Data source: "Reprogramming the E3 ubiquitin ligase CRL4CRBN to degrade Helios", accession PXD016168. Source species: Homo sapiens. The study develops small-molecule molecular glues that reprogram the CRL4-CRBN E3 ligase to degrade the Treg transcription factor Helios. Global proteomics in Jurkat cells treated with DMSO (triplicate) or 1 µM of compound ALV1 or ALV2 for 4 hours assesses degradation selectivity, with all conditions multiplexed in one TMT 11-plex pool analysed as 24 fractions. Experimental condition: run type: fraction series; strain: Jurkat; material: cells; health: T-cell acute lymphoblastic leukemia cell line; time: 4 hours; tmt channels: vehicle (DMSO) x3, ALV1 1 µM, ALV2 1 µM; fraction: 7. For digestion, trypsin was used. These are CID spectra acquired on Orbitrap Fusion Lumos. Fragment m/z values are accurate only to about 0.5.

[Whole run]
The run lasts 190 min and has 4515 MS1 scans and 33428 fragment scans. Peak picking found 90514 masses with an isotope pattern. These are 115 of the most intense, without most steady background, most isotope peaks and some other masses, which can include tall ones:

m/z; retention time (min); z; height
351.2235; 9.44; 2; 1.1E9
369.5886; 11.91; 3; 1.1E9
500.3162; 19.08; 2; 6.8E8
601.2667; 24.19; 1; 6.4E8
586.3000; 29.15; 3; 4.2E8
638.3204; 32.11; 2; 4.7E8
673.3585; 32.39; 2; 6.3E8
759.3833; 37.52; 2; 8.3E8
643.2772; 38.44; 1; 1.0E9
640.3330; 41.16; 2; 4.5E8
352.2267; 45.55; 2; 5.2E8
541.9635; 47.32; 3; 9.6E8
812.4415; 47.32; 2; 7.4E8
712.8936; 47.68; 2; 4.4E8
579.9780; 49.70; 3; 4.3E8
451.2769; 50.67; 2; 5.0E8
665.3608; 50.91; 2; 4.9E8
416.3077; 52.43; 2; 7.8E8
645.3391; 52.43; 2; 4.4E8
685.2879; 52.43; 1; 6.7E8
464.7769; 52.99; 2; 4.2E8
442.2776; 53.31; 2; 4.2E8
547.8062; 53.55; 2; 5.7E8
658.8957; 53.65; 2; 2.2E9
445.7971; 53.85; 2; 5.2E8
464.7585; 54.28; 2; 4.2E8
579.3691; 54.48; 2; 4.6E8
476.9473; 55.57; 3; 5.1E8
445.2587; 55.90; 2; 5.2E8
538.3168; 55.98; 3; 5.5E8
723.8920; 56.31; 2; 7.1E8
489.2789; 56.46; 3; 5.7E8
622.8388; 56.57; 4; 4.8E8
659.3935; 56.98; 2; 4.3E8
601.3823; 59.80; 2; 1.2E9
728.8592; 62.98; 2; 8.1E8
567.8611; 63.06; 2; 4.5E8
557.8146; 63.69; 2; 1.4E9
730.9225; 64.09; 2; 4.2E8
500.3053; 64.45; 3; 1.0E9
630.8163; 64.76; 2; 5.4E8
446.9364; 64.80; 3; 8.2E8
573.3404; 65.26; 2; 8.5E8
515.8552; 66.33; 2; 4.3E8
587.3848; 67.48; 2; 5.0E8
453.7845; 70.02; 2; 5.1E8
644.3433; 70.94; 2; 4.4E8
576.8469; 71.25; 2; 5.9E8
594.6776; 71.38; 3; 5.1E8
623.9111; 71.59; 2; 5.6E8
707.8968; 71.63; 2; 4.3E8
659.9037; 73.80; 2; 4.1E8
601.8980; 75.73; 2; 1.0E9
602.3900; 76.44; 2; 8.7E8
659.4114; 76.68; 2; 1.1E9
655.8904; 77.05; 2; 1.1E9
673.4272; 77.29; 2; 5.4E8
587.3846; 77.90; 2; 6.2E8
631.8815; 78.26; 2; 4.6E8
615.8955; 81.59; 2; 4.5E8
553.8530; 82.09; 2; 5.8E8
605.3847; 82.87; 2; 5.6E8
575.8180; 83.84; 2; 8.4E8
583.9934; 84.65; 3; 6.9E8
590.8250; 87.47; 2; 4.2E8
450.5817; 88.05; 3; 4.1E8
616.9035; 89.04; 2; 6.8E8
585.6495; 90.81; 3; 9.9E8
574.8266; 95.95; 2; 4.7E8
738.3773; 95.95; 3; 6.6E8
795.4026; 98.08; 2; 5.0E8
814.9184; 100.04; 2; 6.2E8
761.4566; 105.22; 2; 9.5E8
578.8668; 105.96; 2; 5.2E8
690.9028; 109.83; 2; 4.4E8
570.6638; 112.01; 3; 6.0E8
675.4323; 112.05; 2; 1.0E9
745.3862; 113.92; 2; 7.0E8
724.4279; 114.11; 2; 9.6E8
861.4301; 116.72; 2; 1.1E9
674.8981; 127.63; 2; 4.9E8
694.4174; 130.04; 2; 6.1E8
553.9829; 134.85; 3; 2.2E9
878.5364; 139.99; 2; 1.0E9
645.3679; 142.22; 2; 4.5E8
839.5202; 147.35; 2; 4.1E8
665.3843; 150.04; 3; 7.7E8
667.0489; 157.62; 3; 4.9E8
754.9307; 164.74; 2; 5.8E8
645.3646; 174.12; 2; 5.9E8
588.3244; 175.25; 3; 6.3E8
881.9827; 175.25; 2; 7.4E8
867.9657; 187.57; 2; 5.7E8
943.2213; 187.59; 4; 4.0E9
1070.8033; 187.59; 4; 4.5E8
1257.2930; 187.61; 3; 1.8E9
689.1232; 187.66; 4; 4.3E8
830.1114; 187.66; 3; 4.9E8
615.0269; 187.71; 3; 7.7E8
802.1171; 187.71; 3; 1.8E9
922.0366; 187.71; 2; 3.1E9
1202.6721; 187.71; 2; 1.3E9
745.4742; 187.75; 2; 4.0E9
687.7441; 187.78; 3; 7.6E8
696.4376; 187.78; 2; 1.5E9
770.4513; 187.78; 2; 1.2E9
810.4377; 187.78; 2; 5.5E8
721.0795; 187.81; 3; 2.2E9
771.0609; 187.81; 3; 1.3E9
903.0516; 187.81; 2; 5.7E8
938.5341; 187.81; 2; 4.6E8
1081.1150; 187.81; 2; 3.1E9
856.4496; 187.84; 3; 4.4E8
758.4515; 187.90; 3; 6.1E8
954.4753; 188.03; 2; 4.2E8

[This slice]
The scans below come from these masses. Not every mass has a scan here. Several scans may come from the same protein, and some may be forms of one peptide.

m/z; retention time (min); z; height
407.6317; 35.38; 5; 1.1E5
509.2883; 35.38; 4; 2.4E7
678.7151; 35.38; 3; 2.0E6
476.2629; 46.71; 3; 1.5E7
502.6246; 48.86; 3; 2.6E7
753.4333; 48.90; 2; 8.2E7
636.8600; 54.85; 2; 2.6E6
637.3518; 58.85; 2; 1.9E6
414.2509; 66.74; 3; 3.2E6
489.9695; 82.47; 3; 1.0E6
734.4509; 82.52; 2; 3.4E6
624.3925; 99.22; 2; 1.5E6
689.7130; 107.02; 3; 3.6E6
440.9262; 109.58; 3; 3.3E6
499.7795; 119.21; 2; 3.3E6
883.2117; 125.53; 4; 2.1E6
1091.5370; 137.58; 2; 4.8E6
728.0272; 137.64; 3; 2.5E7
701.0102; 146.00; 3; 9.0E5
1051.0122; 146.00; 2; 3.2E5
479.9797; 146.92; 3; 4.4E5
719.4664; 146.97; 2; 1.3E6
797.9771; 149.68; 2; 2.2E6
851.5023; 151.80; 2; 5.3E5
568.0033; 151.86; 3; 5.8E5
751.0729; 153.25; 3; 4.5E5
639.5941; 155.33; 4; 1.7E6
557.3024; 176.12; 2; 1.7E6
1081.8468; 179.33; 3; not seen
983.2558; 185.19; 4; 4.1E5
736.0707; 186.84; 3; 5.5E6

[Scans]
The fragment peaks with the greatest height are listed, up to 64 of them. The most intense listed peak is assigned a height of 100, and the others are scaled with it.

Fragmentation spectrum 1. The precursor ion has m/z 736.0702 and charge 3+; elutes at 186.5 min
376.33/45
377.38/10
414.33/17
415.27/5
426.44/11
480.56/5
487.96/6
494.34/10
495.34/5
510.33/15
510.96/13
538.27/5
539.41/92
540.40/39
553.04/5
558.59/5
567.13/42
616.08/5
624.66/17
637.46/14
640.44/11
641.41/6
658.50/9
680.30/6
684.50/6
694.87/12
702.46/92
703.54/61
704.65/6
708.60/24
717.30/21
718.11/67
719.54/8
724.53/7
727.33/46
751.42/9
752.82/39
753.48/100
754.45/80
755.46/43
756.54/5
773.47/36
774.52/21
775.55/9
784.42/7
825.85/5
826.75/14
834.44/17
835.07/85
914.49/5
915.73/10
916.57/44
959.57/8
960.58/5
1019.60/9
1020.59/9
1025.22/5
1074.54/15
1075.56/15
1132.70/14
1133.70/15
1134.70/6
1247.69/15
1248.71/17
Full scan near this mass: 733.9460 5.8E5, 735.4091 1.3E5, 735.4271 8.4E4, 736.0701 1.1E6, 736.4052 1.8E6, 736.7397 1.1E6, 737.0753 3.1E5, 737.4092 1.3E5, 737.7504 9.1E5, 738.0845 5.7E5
Ion assignments:
376.33 → y1
539.41 → y2
702.46 → y3
773.47 → y4
959.57 → y5
1074.54 → y6
727.33 → y10++
414.33 → b2
640.44 → b4
426.44 → b6++
1019.60 → b8
510.33 → b8++
1132.70 → b9
567.13 → b9++
1247.69 → b10
624.66 → b10++
717.30 → b11++
752.82 → b12++
684.50 → y3-H2O
708.60 → b11-H2O++
834.44 → b13++ or b6-NH3
377.38 → y1 isotope
415.27 → b2 isotope
540.40 → y2 isotope
641.41 → b4 isotope
774.52 → y4 isotope
960.58 → y5 isotope
Top hit: [TMT6plex]-ALPENPPAIDWAYYK[TMT6plex], confident, 99%
From: ATP synthase peripheral stalk subunit d, mitochondrial (ATP5PD, O75947)

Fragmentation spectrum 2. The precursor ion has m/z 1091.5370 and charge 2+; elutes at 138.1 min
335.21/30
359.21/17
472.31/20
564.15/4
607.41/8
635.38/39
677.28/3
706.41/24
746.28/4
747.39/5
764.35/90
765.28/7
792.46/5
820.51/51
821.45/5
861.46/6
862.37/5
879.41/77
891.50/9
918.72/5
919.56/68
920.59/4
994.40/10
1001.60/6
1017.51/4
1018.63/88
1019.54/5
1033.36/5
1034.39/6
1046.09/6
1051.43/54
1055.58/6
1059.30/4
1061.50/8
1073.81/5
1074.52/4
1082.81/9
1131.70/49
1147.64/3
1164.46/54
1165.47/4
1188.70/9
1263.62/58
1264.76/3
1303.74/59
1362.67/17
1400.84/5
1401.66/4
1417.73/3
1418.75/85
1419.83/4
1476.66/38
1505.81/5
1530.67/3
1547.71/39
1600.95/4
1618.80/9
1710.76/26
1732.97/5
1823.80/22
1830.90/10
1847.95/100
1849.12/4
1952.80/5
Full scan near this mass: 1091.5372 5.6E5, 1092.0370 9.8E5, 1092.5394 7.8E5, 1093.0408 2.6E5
Ion assignments:
335.21 → y2
564.15 → y4
677.28 → y5
764.35 → y6
879.41 → y7
994.40 → y8
1051.43 → y9
1164.46 → y10
1263.62 → y11
1362.67 → y12
1476.66 → y13
1547.71 → y14
1710.76 → y15
1823.80 → y16
359.21 → b1
472.31 → b2
635.38 → b3
706.41 → b4
820.51 → b5
919.56 → b6
1018.63 → b7
1131.70 → b8
1188.70 → b9
1303.74 → b10
1418.75 → b11
1505.81 → b12
1618.80 → b13
1732.97 → b14
1847.95 → b15
746.28 → y6-H2O
747.39 → y6-NH3
861.46 → y7-H2O
1033.36 → y9-H2O
1034.39 → y9-NH3
1530.67 → y14-NH3
1001.60 → b7-NH3
1400.84 → b11-H2O
1600.95 → b13-H2O
1830.90 → b15-NH3
607.41 → a3
792.46 → a5
891.50 → a6
1082.81 → prec-H2O++
765.28 → y6 isotope
821.45 → b5 isotope
920.59 → b6 isotope
1019.54 → b7 isotope
1165.47 → y10 isotope
1264.76 → y11 isotope
1419.83 → b11 isotope
1849.12 → b15 isotope
Top hit: [TMT6plex]-ELYANVVLGDDSLNDC[Carbamidomethyl]R, confident, 99%
From: E3 ubiquitin-protein ligase UHRF1 (UHRF1, Q96T88)

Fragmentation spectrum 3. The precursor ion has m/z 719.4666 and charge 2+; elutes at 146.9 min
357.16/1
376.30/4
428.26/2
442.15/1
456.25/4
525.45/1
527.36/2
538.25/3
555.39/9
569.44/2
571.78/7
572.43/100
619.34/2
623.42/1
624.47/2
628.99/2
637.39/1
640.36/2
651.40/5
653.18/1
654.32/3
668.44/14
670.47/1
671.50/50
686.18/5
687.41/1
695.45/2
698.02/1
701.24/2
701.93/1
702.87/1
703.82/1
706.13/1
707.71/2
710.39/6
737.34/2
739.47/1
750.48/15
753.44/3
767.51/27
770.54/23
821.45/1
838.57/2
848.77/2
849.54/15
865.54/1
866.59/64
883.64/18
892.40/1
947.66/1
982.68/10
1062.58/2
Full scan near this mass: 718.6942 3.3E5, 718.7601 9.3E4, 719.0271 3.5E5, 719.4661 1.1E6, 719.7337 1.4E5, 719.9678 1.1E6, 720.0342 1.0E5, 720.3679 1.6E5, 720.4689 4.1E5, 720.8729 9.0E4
Ion assignments:
376.30 → y1
572.43 → y3
671.50 → y4
770.54 → y5
883.64 → y6
982.68 → y7
456.25 → b4
555.39 → b5
668.44 → b6
767.51 → b7
866.59 → b8
1062.58 → b10
753.44 → y5-NH3
538.25 → b5-NH3
651.40 → b6-NH3
750.48 → b7-NH3
849.54 → b8-NH3
838.57 → a8
710.39 → prec-H2O++
Top hit: IENVVLVVPVK[TMT6plex], confident, 99%
From: Xaa-Pro aminopeptidase 1 (XPNPEP1, Q9NQW7)

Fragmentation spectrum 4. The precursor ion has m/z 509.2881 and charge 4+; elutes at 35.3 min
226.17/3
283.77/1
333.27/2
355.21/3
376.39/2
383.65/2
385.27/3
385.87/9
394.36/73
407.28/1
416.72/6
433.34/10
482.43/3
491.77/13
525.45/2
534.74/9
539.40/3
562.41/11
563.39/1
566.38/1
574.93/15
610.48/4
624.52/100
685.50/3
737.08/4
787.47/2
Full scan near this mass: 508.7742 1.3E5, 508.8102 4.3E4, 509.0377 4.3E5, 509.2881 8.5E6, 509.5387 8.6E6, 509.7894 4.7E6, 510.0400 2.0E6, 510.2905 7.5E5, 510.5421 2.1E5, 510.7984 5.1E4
Ion assignments:
376.39 → y1
433.34 → y2
562.41 → y3
787.47 → y5
394.36 → y5++
685.50 → y10++
566.38 → b3
574.93 → b8++
624.52 → b9++
416.72 → b9+++
737.08 → b11++
491.77 → b11+++
534.74 → b12+++
563.39 → y3 isotope
Top hit: [TMT6plex]-AQHVFQHAVPQEGK[TMT6plex], confident, 99%
From: Bleomycin hydrolase (BLMH, Q13867)

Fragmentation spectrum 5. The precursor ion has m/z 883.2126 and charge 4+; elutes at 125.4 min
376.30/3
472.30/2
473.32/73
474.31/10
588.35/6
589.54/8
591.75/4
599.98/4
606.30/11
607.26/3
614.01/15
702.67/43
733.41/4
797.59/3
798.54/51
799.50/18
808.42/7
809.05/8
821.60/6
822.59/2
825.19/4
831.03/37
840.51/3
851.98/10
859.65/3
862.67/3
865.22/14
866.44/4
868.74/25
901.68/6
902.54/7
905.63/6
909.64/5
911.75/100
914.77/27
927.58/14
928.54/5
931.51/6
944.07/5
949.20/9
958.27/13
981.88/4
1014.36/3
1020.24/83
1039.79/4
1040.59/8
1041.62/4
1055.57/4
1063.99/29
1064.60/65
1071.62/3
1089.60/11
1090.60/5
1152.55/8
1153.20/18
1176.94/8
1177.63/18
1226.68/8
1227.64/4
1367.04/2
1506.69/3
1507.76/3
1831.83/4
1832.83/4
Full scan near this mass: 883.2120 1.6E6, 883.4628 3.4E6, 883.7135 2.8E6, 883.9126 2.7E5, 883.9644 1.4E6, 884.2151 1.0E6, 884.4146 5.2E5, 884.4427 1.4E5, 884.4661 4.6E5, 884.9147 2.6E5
Ion assignments:
376.30 → y1
473.32 → y2
588.35 → y3
798.54 → y5
927.58 → y6
1040.59 → y7
589.54 → y8++
702.67 → y10++
851.98 → y13++
901.68 → y14++
1039.79 → y16++
1152.55 → y18++
1089.60 → b9
1226.68 → b10
614.01 → b10++
865.22 → b14++
914.77 → b15++
1063.99 → b18++
831.03 → b21+++
868.74 → b22+++
911.75 → b23+++
1020.24 → b26+++
909.64 → y6-H2O
1071.62 → b9-H2O
949.20 → b16-H2O++ or y15-H2O++
958.27 → y15++ or b16++
474.31 → y2 isotope
799.50 → y5 isotope
928.54 → y6 isotope
1041.62 → y7 isotope
1090.60 → b9 isotope
1227.64 → b10 isotope
Top hit: [TMT6plex]-TLNSSAASQHPEYLVSPDPEHLEPIDPK[TMT6plex], confident, 99%
From: Nocturnin (NOCT, Q9UK39)

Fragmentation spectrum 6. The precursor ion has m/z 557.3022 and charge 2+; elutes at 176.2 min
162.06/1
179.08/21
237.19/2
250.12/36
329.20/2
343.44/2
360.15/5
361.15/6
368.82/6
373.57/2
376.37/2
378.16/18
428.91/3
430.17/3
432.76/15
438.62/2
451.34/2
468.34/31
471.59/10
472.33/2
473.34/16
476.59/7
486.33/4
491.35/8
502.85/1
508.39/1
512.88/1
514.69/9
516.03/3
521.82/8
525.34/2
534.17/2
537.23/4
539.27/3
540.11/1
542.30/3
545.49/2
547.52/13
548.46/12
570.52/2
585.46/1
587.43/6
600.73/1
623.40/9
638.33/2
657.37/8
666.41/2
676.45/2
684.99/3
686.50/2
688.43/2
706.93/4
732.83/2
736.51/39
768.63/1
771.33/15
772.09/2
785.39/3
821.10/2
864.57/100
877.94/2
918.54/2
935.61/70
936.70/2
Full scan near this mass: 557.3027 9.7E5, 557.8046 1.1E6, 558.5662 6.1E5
Ion assignments:
179.08 → y1
250.12 → y2
378.16 → y3
491.35 → y4
638.33 → y5
785.39 → y6
623.40 → b3
736.51 → b4
864.57 → b5
935.61 → b6
360.15 → y3-H2O
361.15 → y3-NH3
936.70 → b6 isotope
Top hit: [TMT6plex]-VFFIQAC[Carbamidomethyl], confident, 99%
From: Caspase-8 (CASP8, Q14790)

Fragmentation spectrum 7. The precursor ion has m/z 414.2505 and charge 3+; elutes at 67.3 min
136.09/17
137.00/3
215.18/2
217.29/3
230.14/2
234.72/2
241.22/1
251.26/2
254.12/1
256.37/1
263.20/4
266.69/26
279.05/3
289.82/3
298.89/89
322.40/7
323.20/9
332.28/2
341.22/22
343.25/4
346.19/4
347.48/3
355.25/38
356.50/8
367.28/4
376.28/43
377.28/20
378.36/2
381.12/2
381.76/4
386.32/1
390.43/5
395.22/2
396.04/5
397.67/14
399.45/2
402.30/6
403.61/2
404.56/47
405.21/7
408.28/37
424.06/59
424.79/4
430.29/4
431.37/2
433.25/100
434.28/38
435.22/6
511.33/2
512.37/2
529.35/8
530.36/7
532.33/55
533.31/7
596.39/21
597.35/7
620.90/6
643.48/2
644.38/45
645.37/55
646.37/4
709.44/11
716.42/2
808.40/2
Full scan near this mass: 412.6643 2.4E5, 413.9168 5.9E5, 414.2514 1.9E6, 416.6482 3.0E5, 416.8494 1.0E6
Ion assignments:
322.40 → y2
532.33 → y4
266.69 → y4++
645.37 → y5
323.20 → y5++
716.42 → y6
367.28 → b1
263.20 → b3++
596.39 → b4
298.89 → b4++
709.44 → b5
355.25 → b5++
408.28 → prec-H2O+++
533.31 → y4 isotope
597.35 → b4 isotope
646.37 → y5 isotope
Top hit: [TMT6plex]-HTGALPLFR, confident, 99%
From: Signal-induced proliferation-associated 1-like protein 3 (SIPA1L3, O60292)

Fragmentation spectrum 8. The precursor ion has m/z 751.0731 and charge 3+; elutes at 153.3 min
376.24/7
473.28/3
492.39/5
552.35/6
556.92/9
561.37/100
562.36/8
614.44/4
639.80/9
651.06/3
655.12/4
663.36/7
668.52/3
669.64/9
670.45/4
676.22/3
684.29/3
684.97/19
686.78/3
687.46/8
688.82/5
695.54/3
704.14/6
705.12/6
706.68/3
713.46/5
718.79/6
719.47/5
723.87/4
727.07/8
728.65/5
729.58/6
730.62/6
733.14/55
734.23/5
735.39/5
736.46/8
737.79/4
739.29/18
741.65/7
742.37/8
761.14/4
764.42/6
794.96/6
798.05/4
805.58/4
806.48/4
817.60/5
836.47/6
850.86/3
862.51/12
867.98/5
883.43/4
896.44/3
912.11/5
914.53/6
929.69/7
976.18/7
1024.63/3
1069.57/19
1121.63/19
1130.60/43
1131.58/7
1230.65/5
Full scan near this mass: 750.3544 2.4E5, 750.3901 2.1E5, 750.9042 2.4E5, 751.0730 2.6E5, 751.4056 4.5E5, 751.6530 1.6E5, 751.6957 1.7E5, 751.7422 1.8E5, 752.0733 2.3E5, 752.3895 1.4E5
Ion assignments:
376.24 → y1
764.42 → y4
1024.63 → y6
1121.63 → y7
561.37 → y7++
669.64 → y9++
733.14 → y10++
614.44 → b4
729.58 → b5
914.53 → b7
1130.60 → b9
794.96 → b13++
556.92 → b9-H2O++
1131.58 → b9 isotope
Top hit: [TMT6plex]-LLSADGQSEPPYTTWK[TMT6plex], confident, 99%
From: Nocturnin (NOCT, Q9UK39)

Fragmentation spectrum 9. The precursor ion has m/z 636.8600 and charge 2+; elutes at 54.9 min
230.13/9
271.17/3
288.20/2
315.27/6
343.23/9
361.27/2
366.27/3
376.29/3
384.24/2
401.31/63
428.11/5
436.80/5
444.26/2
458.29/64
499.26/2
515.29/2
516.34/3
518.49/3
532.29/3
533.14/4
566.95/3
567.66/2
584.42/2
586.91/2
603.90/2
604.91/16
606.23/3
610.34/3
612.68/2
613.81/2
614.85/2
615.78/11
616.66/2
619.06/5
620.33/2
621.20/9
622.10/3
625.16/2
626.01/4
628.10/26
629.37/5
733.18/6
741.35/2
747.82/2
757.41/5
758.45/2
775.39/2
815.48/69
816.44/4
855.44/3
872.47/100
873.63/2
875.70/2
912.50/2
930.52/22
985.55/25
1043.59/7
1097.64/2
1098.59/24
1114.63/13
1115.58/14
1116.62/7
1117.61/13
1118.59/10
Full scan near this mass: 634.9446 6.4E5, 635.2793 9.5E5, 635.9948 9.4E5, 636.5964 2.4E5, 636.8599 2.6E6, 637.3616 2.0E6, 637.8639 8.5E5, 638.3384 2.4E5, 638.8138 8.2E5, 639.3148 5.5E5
Ion assignments:
288.20 → y2
401.31 → y3
516.34 → y4
815.48 → y7
930.52 → y8
343.23 → b1
458.29 → b2
515.29 → b3
629.37 → b4
757.41 → b5
872.47 → b6
985.55 → b7
1098.59 → b8
271.17 → y2-NH3
384.24 → y3-NH3
499.26 → y4-NH3
741.35 → y6-NH3
912.50 → y8-H2O
855.44 → b6-NH3
315.27 → a1
628.10 → prec-H2O++
816.44 → y7 isotope
873.63 → b6 isotope
Top hit: [TMT6plex]-LDGNQDLIR, confident, 99%
From: Isocitrate dehydrogenase [NADP], mitochondrial (IDH2, P48735)

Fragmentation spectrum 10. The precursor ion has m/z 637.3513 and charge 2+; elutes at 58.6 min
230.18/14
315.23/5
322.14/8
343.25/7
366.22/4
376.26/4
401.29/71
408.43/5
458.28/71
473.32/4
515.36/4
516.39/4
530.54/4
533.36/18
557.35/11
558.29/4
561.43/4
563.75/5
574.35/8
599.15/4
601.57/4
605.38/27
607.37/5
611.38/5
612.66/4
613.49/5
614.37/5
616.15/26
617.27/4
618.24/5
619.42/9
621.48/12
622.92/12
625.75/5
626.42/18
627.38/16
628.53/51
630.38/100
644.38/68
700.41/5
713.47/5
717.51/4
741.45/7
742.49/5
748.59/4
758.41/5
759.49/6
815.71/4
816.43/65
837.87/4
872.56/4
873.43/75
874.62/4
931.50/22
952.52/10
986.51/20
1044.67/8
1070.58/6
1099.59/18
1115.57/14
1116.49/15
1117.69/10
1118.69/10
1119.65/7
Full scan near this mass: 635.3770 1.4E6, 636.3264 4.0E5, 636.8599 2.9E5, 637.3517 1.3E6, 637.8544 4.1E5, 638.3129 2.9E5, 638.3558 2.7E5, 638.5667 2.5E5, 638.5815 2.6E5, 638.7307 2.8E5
Relative to scan 9, this peptide measures about 0.98 Da heavier. Shared peaks include scan 9's b1, b2, b3 and y3.
Ion assignments:
401.29 → y3
644.38 → y5
759.49 → y6
816.43 → y7
931.50 → y8
343.25 → b1
458.28 → b2
515.36 → b3
630.38 → b4
758.41 → b5
873.43 → b6
986.51 → b7
1099.59 → b8
626.42 → y5-H2O
315.23 → a1
628.53 → prec-H2O++
874.62 → b6 isotope
Top hit: [TMT6plex]-LDGN[Deamidated]QDLIR, confident, 99%
From: Isocitrate dehydrogenase [NADP], mitochondrial (IDH2, P48735)

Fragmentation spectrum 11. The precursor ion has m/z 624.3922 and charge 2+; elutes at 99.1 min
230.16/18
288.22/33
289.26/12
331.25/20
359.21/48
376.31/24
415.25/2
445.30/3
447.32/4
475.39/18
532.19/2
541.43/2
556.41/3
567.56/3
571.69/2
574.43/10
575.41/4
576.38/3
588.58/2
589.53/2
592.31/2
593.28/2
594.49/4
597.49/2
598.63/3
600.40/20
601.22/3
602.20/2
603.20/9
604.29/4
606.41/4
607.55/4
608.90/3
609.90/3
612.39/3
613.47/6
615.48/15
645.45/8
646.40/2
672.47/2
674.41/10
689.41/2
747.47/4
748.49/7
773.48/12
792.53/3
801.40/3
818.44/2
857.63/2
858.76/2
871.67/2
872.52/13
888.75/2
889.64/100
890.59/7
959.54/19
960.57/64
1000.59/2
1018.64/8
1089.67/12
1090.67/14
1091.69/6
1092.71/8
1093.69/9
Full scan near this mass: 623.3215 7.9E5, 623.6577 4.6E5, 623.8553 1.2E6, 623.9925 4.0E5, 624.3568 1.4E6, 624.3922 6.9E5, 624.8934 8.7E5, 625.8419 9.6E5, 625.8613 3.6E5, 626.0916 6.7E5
Ion assignments:
376.31 → y1
475.39 → y2
574.43 → y3
645.45 → y4
792.53 → y5
889.64 → y6
445.30 → y6++
359.21 → b1
603.20 → b3
674.41 → b4
773.48 → b5
872.52 → b6
556.41 → y3-H2O
331.25 → a1
615.48 → prec-H2O++
604.29 → b3 isotope
890.59 → y6 isotope
Top hit: [TMT6plex]-EPFAVVK[TMT6plex], confident, 99%
From: Activating molecule in BECN1-regulated autophagy protein 1 (AMBRA1, Q9C0C7)

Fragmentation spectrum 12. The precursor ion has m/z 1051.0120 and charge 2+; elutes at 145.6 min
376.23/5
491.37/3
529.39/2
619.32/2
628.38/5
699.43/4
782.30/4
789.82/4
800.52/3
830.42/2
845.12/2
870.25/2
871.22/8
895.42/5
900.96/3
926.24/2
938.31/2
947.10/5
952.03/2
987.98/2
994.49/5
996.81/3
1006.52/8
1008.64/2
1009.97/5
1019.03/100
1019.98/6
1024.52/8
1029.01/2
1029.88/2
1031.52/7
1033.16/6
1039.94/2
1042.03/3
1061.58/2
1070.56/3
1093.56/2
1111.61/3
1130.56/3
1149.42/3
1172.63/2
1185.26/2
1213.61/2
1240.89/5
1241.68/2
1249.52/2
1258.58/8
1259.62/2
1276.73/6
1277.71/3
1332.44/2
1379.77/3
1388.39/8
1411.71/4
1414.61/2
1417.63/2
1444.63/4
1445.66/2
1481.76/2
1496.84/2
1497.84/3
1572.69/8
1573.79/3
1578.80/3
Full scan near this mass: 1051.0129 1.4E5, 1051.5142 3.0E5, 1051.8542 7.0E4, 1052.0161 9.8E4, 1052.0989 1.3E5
Ion assignments:
1070.56 → y8
1414.61 → y11
1572.69 → y13
1031.52 → b8
1130.56 → b9
1042.03 → prec-H2O++
1573.79 → y13 isotope
Top hit: [TMT6plex]-GEISATQDVM[Oxidation]MEEIFR, fairly confident, 85% / [TMT6plex]-GEISATQDVMM[Oxidation]EEIFR, doubtful, 5%
The peaks do not settle the modification site.
From: Bleomycin hydrolase (BLMH, Q13867)

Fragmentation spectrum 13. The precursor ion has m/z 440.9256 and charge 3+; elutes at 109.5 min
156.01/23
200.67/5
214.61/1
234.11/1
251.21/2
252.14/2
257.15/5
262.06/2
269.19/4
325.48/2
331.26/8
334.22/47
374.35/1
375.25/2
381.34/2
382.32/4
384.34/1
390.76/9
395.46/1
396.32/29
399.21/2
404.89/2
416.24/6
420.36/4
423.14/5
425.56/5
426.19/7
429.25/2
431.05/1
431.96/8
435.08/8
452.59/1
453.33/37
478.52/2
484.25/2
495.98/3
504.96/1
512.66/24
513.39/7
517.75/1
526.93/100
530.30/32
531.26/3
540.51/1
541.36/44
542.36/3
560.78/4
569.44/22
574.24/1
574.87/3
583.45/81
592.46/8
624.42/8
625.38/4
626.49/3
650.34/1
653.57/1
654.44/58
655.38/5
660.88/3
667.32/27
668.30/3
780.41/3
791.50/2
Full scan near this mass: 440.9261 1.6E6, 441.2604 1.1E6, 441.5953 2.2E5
Ion assignments:
156.01 → y1
269.19 → y2
416.24 → y3
530.30 → y4
667.32 → y5
334.22 → y5++
780.41 → y6
390.76 → y6++
495.98 → y8++
331.26 → b1
541.36 → b3
654.44 → b4
791.50 → b5
396.32 → b5++
453.33 → b6++
526.93 → b7++
583.45 → b8++
513.39 → a3
531.26 → y4 isotope
542.36 → b3 isotope
655.38 → b4 isotope
668.30 → y5 isotope
Top hit: [TMT6plex]-TPLLHNFLH, confident, 99%
From: Activating molecule in BECN1-regulated autophagy protein 1 (AMBRA1, Q9C0C7)

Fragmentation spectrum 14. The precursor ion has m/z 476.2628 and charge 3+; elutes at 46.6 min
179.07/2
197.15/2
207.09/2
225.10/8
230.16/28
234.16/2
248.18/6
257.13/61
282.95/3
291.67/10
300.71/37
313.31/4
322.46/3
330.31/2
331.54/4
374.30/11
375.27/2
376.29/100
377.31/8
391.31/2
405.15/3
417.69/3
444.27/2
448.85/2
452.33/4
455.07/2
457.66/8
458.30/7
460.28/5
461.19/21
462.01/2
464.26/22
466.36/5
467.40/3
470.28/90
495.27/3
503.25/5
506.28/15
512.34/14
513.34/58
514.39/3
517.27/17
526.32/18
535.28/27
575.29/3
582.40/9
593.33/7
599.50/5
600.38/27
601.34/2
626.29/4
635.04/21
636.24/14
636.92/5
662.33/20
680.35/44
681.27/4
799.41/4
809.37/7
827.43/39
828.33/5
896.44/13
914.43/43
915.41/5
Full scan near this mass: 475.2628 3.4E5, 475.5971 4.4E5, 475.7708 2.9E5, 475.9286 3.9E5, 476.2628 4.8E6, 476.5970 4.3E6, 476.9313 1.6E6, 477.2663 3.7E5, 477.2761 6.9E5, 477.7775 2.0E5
Ion assignments:
376.29 → y1
513.34 → y2
257.13 → y2++
600.38 → y3
300.71 → y3++
374.30 → y4++
417.69 → y5++
461.19 → y6++
506.28 → b2
593.33 → b3
680.35 → b4
827.43 → b5
914.43 → b6
457.66 → b6++
582.40 → y3-H2O
575.29 → b3-H2O
662.33 → b4-H2O
809.37 → b5-H2O
896.44 → b6-H2O
470.28 → prec-H2O+++
514.39 → y2 isotope
601.34 → y3 isotope
681.27 → b4 isotope
828.33 → b5 isotope
915.41 → b6 isotope
Top hit: [TMT6plex]-FESSFSHK[TMT6plex], fairly confident, 90%

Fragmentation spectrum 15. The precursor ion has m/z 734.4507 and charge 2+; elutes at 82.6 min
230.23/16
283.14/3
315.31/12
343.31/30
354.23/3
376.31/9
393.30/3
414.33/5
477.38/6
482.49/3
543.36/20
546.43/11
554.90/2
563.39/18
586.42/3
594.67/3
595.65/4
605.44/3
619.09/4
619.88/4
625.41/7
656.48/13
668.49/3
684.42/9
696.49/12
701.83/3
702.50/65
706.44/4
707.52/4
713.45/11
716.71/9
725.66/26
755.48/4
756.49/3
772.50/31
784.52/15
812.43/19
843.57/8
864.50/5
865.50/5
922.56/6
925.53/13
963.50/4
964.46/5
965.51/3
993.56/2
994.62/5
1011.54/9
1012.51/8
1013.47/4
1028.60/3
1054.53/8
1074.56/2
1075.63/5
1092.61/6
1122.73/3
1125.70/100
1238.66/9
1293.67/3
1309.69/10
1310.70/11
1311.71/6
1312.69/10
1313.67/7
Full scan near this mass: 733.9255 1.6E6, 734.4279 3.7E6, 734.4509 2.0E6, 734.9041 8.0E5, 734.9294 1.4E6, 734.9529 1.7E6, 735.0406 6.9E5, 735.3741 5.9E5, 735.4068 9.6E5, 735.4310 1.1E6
Ion assignments:
376.31 → y1
546.43 → y3
772.50 → y5
843.57 → y6
1028.60 → y8
1125.70 → y9
563.39 → y9++
343.31 → b1
625.41 → b4
696.49 → b5
922.56 → b7
1092.61 → b9
755.48 → y5-NH3
477.38 → y7-H2O++
1011.54 → y8-NH3
1074.56 → b9-H2O
1075.63 → b9-NH3
315.31 → a1
668.49 → a5
725.66 → prec-H2O++
756.49 → y5-NH3 isotope
Top hit: [TMT6plex]-LPGQAPEGLK[TMT6plex], confident, 99%
From: Zinc finger protein 609 (ZNF609, O15014)

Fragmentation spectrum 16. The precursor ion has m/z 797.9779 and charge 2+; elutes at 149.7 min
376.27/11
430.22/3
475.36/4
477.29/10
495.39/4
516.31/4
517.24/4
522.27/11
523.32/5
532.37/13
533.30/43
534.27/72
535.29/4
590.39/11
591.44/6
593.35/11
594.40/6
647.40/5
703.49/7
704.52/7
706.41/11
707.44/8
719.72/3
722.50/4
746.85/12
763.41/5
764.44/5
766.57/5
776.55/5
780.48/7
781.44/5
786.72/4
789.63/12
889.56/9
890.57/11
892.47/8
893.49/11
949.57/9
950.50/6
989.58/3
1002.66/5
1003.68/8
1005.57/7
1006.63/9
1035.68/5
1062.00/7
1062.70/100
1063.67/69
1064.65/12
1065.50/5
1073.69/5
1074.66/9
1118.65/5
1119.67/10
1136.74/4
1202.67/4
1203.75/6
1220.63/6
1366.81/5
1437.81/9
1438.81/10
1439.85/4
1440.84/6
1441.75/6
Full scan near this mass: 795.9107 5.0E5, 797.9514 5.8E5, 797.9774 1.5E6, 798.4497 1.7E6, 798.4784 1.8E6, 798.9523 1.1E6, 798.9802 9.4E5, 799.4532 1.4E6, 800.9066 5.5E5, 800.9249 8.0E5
Ion assignments:
376.27 → y1
477.29 → y2
590.39 → y3
703.49 → y4
889.56 → y6
1002.66 → y7
1073.69 → y8
1202.67 → y9
522.27 → b2
593.35 → b3
706.41 → b4
763.41 → b5
892.47 → b6
1005.57 → b7
1118.65 → b8
523.32 → b2 isotope
Top hit: [TMT6plex]-YEALGEIITK[TMT6plex], fairly confident, 90%
From: Cotranscriptional regulator ARB2A (ARB2A, Q8WUF8)

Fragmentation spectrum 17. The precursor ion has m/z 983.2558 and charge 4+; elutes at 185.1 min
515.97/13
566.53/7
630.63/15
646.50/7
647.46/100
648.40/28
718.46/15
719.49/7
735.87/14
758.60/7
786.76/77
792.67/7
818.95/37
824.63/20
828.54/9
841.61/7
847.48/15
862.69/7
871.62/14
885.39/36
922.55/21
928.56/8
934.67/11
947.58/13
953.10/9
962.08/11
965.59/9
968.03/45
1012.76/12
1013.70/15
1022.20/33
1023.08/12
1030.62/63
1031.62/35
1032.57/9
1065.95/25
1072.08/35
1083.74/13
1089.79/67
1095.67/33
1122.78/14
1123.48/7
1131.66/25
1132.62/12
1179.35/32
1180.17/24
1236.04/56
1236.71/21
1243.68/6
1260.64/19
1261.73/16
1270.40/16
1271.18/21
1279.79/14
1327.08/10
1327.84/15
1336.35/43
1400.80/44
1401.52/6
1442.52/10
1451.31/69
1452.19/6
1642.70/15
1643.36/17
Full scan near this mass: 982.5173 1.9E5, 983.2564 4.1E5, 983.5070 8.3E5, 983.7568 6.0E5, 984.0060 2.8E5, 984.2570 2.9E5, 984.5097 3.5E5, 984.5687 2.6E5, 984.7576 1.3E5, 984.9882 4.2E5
Ion assignments:
647.46 → y4
718.46 → y5
1030.62 → y8
515.97 → y8++
1131.66 → y9
566.53 → y9++
1260.64 → y10
1336.35 → y24++
792.67 → b11++
871.62 → b13++
965.59 → b15++
1022.20 → b16++
1065.95 → b17++
1122.78 → b18++
1179.35 → b19++
1236.04 → b20++
1243.68 → y10-NH3
1270.40 → b21-H2O++
1642.70 → b28++ or a12
648.40 → y4 isotope
719.49 → y5 isotope
1031.62 → y8 isotope
1132.62 → y9 isotope
1261.73 → y10 isotope
Top hit: [TMT6plex]-EQFMENHNPINSATSISNIISIETPNTAPSSK[TMT6plex], fairly confident, 90%
From: RWD domain-containing protein 4 (RWDD4, Q6NW29)

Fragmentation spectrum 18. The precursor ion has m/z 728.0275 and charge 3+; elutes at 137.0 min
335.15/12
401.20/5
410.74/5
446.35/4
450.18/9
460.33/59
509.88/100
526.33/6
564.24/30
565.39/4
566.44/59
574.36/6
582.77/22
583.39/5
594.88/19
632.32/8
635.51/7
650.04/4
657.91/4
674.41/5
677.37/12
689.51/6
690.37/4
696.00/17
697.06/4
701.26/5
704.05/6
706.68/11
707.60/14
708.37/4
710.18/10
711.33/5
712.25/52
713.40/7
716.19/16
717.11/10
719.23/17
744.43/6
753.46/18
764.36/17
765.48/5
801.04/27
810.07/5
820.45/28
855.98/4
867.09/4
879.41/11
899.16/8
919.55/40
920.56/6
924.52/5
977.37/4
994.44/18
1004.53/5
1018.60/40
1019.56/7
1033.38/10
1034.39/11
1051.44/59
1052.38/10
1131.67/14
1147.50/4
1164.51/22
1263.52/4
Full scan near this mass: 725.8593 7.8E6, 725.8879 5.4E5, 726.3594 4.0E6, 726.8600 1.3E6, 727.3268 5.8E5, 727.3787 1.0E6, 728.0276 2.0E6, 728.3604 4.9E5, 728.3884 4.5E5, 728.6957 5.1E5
The same neutral mass as scan 2, in a different charge state. Recurring here: that scan's y4, y5, y6, y7, y8, y9, y10 and y11.
Ion assignments:
335.15 → y2
450.18 → y3
564.24 → y4
677.37 → y5
764.36 → y6
879.41 → y7
994.44 → y8
1051.44 → y9
526.33 → y9++
1164.51 → y10
582.77 → y10++
1263.52 → y11
632.32 → y11++
855.98 → y15++
635.51 → b3
820.45 → b5
919.55 → b6
460.33 → b6++
1018.60 → b7
509.88 → b7++
1131.67 → b8
566.44 → b8++
594.88 → b9++
710.18 → b11++
753.46 → b12++
810.07 → b13++
867.09 → b14++
924.52 → b15++
1004.53 → b16++
977.37 → y8-NH3
1033.38 → y9-H2O
1034.39 → y9-NH3
1147.50 → y10-NH3
744.43 → b12-H2O++
801.04 → b13-H2O++
565.39 → y4 isotope
765.48 → y6 isotope
920.56 → b6 isotope
1019.56 → b7 isotope
1052.38 → y9 isotope
Top hit: [TMT6plex]-ELYANVVLGDDSLNDC[Carbamidomethyl]R, confident, 99%
From: E3 ubiquitin-protein ligase UHRF1 (UHRF1, Q96T88)

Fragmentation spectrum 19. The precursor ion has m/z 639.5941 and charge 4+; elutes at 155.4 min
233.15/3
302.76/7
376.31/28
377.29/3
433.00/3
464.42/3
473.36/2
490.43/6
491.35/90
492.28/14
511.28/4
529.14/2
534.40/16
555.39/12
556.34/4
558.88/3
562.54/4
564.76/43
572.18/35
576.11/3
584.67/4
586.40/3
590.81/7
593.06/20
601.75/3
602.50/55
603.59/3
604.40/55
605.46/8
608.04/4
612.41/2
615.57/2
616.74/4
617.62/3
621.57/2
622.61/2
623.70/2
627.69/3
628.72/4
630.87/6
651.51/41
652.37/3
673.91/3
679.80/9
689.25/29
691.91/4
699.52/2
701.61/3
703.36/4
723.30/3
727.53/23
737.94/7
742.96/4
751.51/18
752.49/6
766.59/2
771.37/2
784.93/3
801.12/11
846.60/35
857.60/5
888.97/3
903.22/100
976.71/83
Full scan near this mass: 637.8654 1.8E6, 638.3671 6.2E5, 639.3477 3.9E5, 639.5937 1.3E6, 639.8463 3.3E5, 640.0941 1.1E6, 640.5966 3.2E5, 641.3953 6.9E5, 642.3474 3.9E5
Ion assignments:
376.31 → y1
491.35 → y2
604.40 → y3
751.51 → y4
673.91 → b9++
737.94 → b10++
766.59 → b11++
846.60 → b12++
564.76 → b12+++
903.22 → b13++
602.50 → b13+++
976.71 → b14++
651.51 → b14+++
689.25 → b15+++
727.53 → b16+++
473.36 → y2-H2O
586.40 → y3-H2O
377.29 → y1 isotope
492.28 → y2 isotope
752.49 → y4 isotope
Top hit: [TMT6plex]-IIQHEMDHLQGC[Carbamidomethyl]LFIDK[TMT6plex], confident, 99%
From: Peptide deformylase, mitochondrial (PDF, Q9HBH1)

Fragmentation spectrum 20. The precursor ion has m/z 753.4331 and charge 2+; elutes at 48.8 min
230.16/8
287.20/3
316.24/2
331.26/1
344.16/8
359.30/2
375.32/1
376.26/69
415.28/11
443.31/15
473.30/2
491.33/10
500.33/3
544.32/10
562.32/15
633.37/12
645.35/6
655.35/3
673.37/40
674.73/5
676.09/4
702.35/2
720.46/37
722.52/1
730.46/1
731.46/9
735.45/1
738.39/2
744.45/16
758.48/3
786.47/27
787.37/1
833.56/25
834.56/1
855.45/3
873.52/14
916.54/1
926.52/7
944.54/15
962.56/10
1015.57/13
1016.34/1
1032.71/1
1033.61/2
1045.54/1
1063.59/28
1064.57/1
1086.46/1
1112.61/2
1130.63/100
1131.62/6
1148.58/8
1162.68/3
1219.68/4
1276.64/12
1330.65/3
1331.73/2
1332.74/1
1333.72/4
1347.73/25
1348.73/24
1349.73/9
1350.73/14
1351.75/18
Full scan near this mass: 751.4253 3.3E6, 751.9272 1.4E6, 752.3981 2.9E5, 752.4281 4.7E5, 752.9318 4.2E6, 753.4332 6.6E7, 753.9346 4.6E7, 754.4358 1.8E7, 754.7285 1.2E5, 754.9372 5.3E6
Ion assignments:
376.26 → y1
491.33 → y2
562.32 → y3
633.37 → y4
720.46 → y5
833.56 → y6
962.56 → y7
1063.59 → y8
1162.68 → y9
1219.68 → y10
287.20 → b1
344.16 → b2
443.31 → b3
544.32 → b4
673.37 → b5
786.47 → b6
873.52 → b7
944.54 → b8
1015.57 → b9
1130.63 → b10
702.35 → y5-H2O
1045.54 → y8-H2O
655.35 → b5-H2O
855.45 → b7-H2O
926.52 → b8-H2O
1112.61 → b10-H2O
316.24 → a2
415.28 → a3
645.35 → a5
758.48 → a6
744.45 → prec-H2O++
787.37 → b6 isotope
834.56 → y6 isotope
1064.57 → y8 isotope
1131.62 → b10 isotope
Top hit: [TMT6plex]-GGVTEISAADK[TMT6plex], confident, 99%
From: Xaa-Pro aminopeptidase 1 (XPNPEP1, Q9NQW7)

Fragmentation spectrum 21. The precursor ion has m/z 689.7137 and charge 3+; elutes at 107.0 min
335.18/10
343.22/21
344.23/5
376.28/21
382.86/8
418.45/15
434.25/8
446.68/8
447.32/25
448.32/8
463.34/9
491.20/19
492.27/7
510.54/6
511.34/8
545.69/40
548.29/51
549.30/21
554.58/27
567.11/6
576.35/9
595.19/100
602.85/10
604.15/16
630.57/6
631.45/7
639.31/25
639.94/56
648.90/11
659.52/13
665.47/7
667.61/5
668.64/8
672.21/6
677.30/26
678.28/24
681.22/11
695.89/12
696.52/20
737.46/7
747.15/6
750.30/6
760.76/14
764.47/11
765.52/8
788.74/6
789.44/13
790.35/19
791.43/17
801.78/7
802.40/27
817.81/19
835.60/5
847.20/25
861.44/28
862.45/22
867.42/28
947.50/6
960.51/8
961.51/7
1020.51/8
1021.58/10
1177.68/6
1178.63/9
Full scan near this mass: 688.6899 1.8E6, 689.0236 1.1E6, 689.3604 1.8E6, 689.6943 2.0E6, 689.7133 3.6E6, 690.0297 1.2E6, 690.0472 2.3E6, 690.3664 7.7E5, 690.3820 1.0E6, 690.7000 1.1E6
Ion assignments:
335.18 → y2
434.25 → y3
491.20 → y4
548.29 → y5
677.30 → y6
790.35 → y7
861.44 → y8
960.51 → y9
737.46 → y15++
343.22 → b1
665.47 → b5
764.47 → b6
835.60 → b7
1020.51 → b9
554.58 → b10++
604.15 → b11++
639.31 → b12++
695.89 → b13++
760.76 → b14++
789.44 → b15++
576.35 → b4-H2O
595.19 → b11-H2O++
492.27 → y4 isotope
549.30 → y5 isotope
Top hit: [TMT6plex]-LPPGAVAGQSVAIEGGVC[Carbamidomethyl]R, confident, 99%
From: Threonine aspartase 1 (TASP1, Q9H6P5)

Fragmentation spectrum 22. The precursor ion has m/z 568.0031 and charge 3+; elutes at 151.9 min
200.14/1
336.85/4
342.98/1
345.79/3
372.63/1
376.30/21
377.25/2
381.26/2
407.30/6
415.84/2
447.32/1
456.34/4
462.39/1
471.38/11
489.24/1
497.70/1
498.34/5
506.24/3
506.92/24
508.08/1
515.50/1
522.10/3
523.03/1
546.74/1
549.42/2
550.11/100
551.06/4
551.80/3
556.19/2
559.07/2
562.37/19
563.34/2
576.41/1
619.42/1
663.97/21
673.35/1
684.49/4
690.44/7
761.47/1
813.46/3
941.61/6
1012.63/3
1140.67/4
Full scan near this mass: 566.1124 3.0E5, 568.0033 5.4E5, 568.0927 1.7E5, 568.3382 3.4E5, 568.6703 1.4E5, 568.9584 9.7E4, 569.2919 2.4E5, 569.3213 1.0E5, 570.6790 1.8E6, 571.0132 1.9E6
Ion assignments:
376.30 → y1
562.37 → y2
690.44 → y3
345.79 → y3++
381.26 → y4++
456.34 → b2
684.49 → b4
813.46 → b5
407.30 → b5++
941.61 → b6
471.38 → b6++
1012.63 → b7
506.92 → b7++
1140.67 → b8
663.97 → b9++
377.25 → y1 isotope
563.34 → y2 isotope
Top hit: [TMT6plex]-ILLDEQAQWK[TMT6plex], confident, 99%
From: Intercellular adhesion molecule 2 (ICAM2, P13598)

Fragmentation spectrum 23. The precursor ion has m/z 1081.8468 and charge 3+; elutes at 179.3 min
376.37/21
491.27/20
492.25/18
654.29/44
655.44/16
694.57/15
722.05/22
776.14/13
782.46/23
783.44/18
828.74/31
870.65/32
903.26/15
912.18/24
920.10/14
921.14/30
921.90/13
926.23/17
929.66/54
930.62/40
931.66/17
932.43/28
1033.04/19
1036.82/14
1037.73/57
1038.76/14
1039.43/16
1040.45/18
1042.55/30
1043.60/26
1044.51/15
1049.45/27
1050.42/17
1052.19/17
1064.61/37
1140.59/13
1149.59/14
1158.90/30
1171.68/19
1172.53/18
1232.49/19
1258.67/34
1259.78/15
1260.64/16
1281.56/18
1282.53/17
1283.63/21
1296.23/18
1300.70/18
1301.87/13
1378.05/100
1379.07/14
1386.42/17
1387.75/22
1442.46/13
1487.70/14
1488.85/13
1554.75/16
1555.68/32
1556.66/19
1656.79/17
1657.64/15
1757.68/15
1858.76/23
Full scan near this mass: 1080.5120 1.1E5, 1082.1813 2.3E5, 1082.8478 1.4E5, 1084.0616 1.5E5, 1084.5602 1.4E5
Ion assignments:
376.37 → y1
491.27 → y2
782.46 → y4
1042.55 → y6
1171.68 → y7
1258.67 → y8
1487.70 → y10
1039.43 → b6
1281.56 → b8
1554.75 → b10
828.74 → b11++
929.66 → b13++
654.29 → y3 or a3
1259.78 → y8 isotope
1282.53 → b8 isotope
1488.85 → y10 isotope
Top hit: [TMT6plex]-EC[Carbamidomethyl]YDELNQC[Carbamidomethyl]LTTTQSEIFQYDK[TMT6plex], confident, 99%
From: Zinc finger protein 430 (ZNF430, Q9H8G1)

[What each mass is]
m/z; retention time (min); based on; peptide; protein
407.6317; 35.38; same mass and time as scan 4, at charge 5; [TMT6plex]-AQHVFQHAVPQEGK[TMT6plex]; BLMH
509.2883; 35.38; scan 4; [TMT6plex]-AQHVFQHAVPQEGK[TMT6plex]; BLMH
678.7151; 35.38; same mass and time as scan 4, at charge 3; [TMT6plex]-AQHVFQHAVPQEGK[TMT6plex]; BLMH
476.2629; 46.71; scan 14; [TMT6plex]-FESSFSHK[TMT6plex]; -
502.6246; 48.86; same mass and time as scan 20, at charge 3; [TMT6plex]-GGVTEISAADK[TMT6plex]; XPNPEP1
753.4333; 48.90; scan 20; [TMT6plex]-GGVTEISAADK[TMT6plex]; XPNPEP1
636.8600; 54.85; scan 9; [TMT6plex]-LDGNQDLIR; IDH2
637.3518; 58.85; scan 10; [TMT6plex]-LDGN[Deamidated]QDLIR; IDH2
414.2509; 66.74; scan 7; [TMT6plex]-HTGALPLFR; SIPA1L3
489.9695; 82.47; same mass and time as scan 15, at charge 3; [TMT6plex]-LPGQAPEGLK[TMT6plex]; ZNF609
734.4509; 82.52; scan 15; [TMT6plex]-LPGQAPEGLK[TMT6plex]; ZNF609
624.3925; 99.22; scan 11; [TMT6plex]-EPFAVVK[TMT6plex]; AMBRA1
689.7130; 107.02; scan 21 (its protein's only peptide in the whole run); [TMT6plex]-LPPGAVAGQSVAIEGGVC[Carbamidomethyl]R; TASP1 (rests on one peptide)
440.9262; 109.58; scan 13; [TMT6plex]-TPLLHNFLH; AMBRA1
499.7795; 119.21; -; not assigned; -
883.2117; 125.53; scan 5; [TMT6plex]-TLNSSAASQHPEYLVSPDPEHLEPIDPK[TMT6plex]; NOCT
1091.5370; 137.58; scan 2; [TMT6plex]-ELYANVVLGDDSLNDC[Carbamidomethyl]R; UHRF1
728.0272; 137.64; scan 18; [TMT6plex]-ELYANVVLGDDSLNDC[Carbamidomethyl]R; UHRF1
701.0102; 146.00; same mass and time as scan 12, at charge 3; [TMT6plex]-GEISATQDVM[Oxidation]MEEIFR (site uncertain); BLMH
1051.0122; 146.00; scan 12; [TMT6plex]-GEISATQDVM[Oxidation]MEEIFR (site uncertain); BLMH
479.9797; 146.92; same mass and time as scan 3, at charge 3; IENVVLVVPVK[TMT6plex]; XPNPEP1
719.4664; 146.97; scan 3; IENVVLVVPVK[TMT6plex]; XPNPEP1
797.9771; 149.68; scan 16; [TMT6plex]-YEALGEIITK[TMT6plex]; ARB2A
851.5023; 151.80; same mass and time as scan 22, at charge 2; [TMT6plex]-ILLDEQAQWK[TMT6plex]; ICAM2
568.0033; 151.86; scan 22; [TMT6plex]-ILLDEQAQWK[TMT6plex]; ICAM2
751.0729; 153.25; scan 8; [TMT6plex]-LLSADGQSEPPYTTWK[TMT6plex]; NOCT
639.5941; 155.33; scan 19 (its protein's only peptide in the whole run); [TMT6plex]-IIQHEMDHLQGC[Carbamidomethyl]LFIDK[TMT6plex]; PDF (rests on one peptide)
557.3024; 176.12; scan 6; [TMT6plex]-VFFIQAC[Carbamidomethyl]; CASP8
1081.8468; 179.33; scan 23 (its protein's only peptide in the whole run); [TMT6plex]-EC[Carbamidomethyl]YDELNQC[Carbamidomethyl]LTTTQSEIFQYDK[TMT6plex]; ZNF430 (rests on one peptide)
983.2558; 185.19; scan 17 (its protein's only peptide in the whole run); [TMT6plex]-EQFMENHNPINSATSISNIISIETPNTAPSSK[TMT6plex]; RWDD4 (rests on one peptide)
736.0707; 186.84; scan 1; [TMT6plex]-ALPENPPAIDWAYYK[TMT6plex]; ATP5PD

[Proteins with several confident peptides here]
- Scans 3 and 20: 2 peptides of Xaa-Pro aminopeptidase 1 (XPNPEP1, Q9NQW7). These scans cover residues 355-365 and 536-546 of its 623 residues.
- Scans 4 and 12: 2 peptides of Bleomycin hydrolase (BLMH, Q13867). These scans cover residues 49-62 and 203-218 of its 455 residues.
- Scans 5 and 8: 2 peptides of Nocturnin (NOCT, Q9UK39). These scans cover residues 81-108 and 350-365 of its 431 residues.
- Scans 11 and 13: 2 peptides of Activating molecule in BECN1-regulated autophagy protein 1 (AMBRA1, Q9C0C7). These scans cover residues 169-175 and 237-245 of its 1298 residues.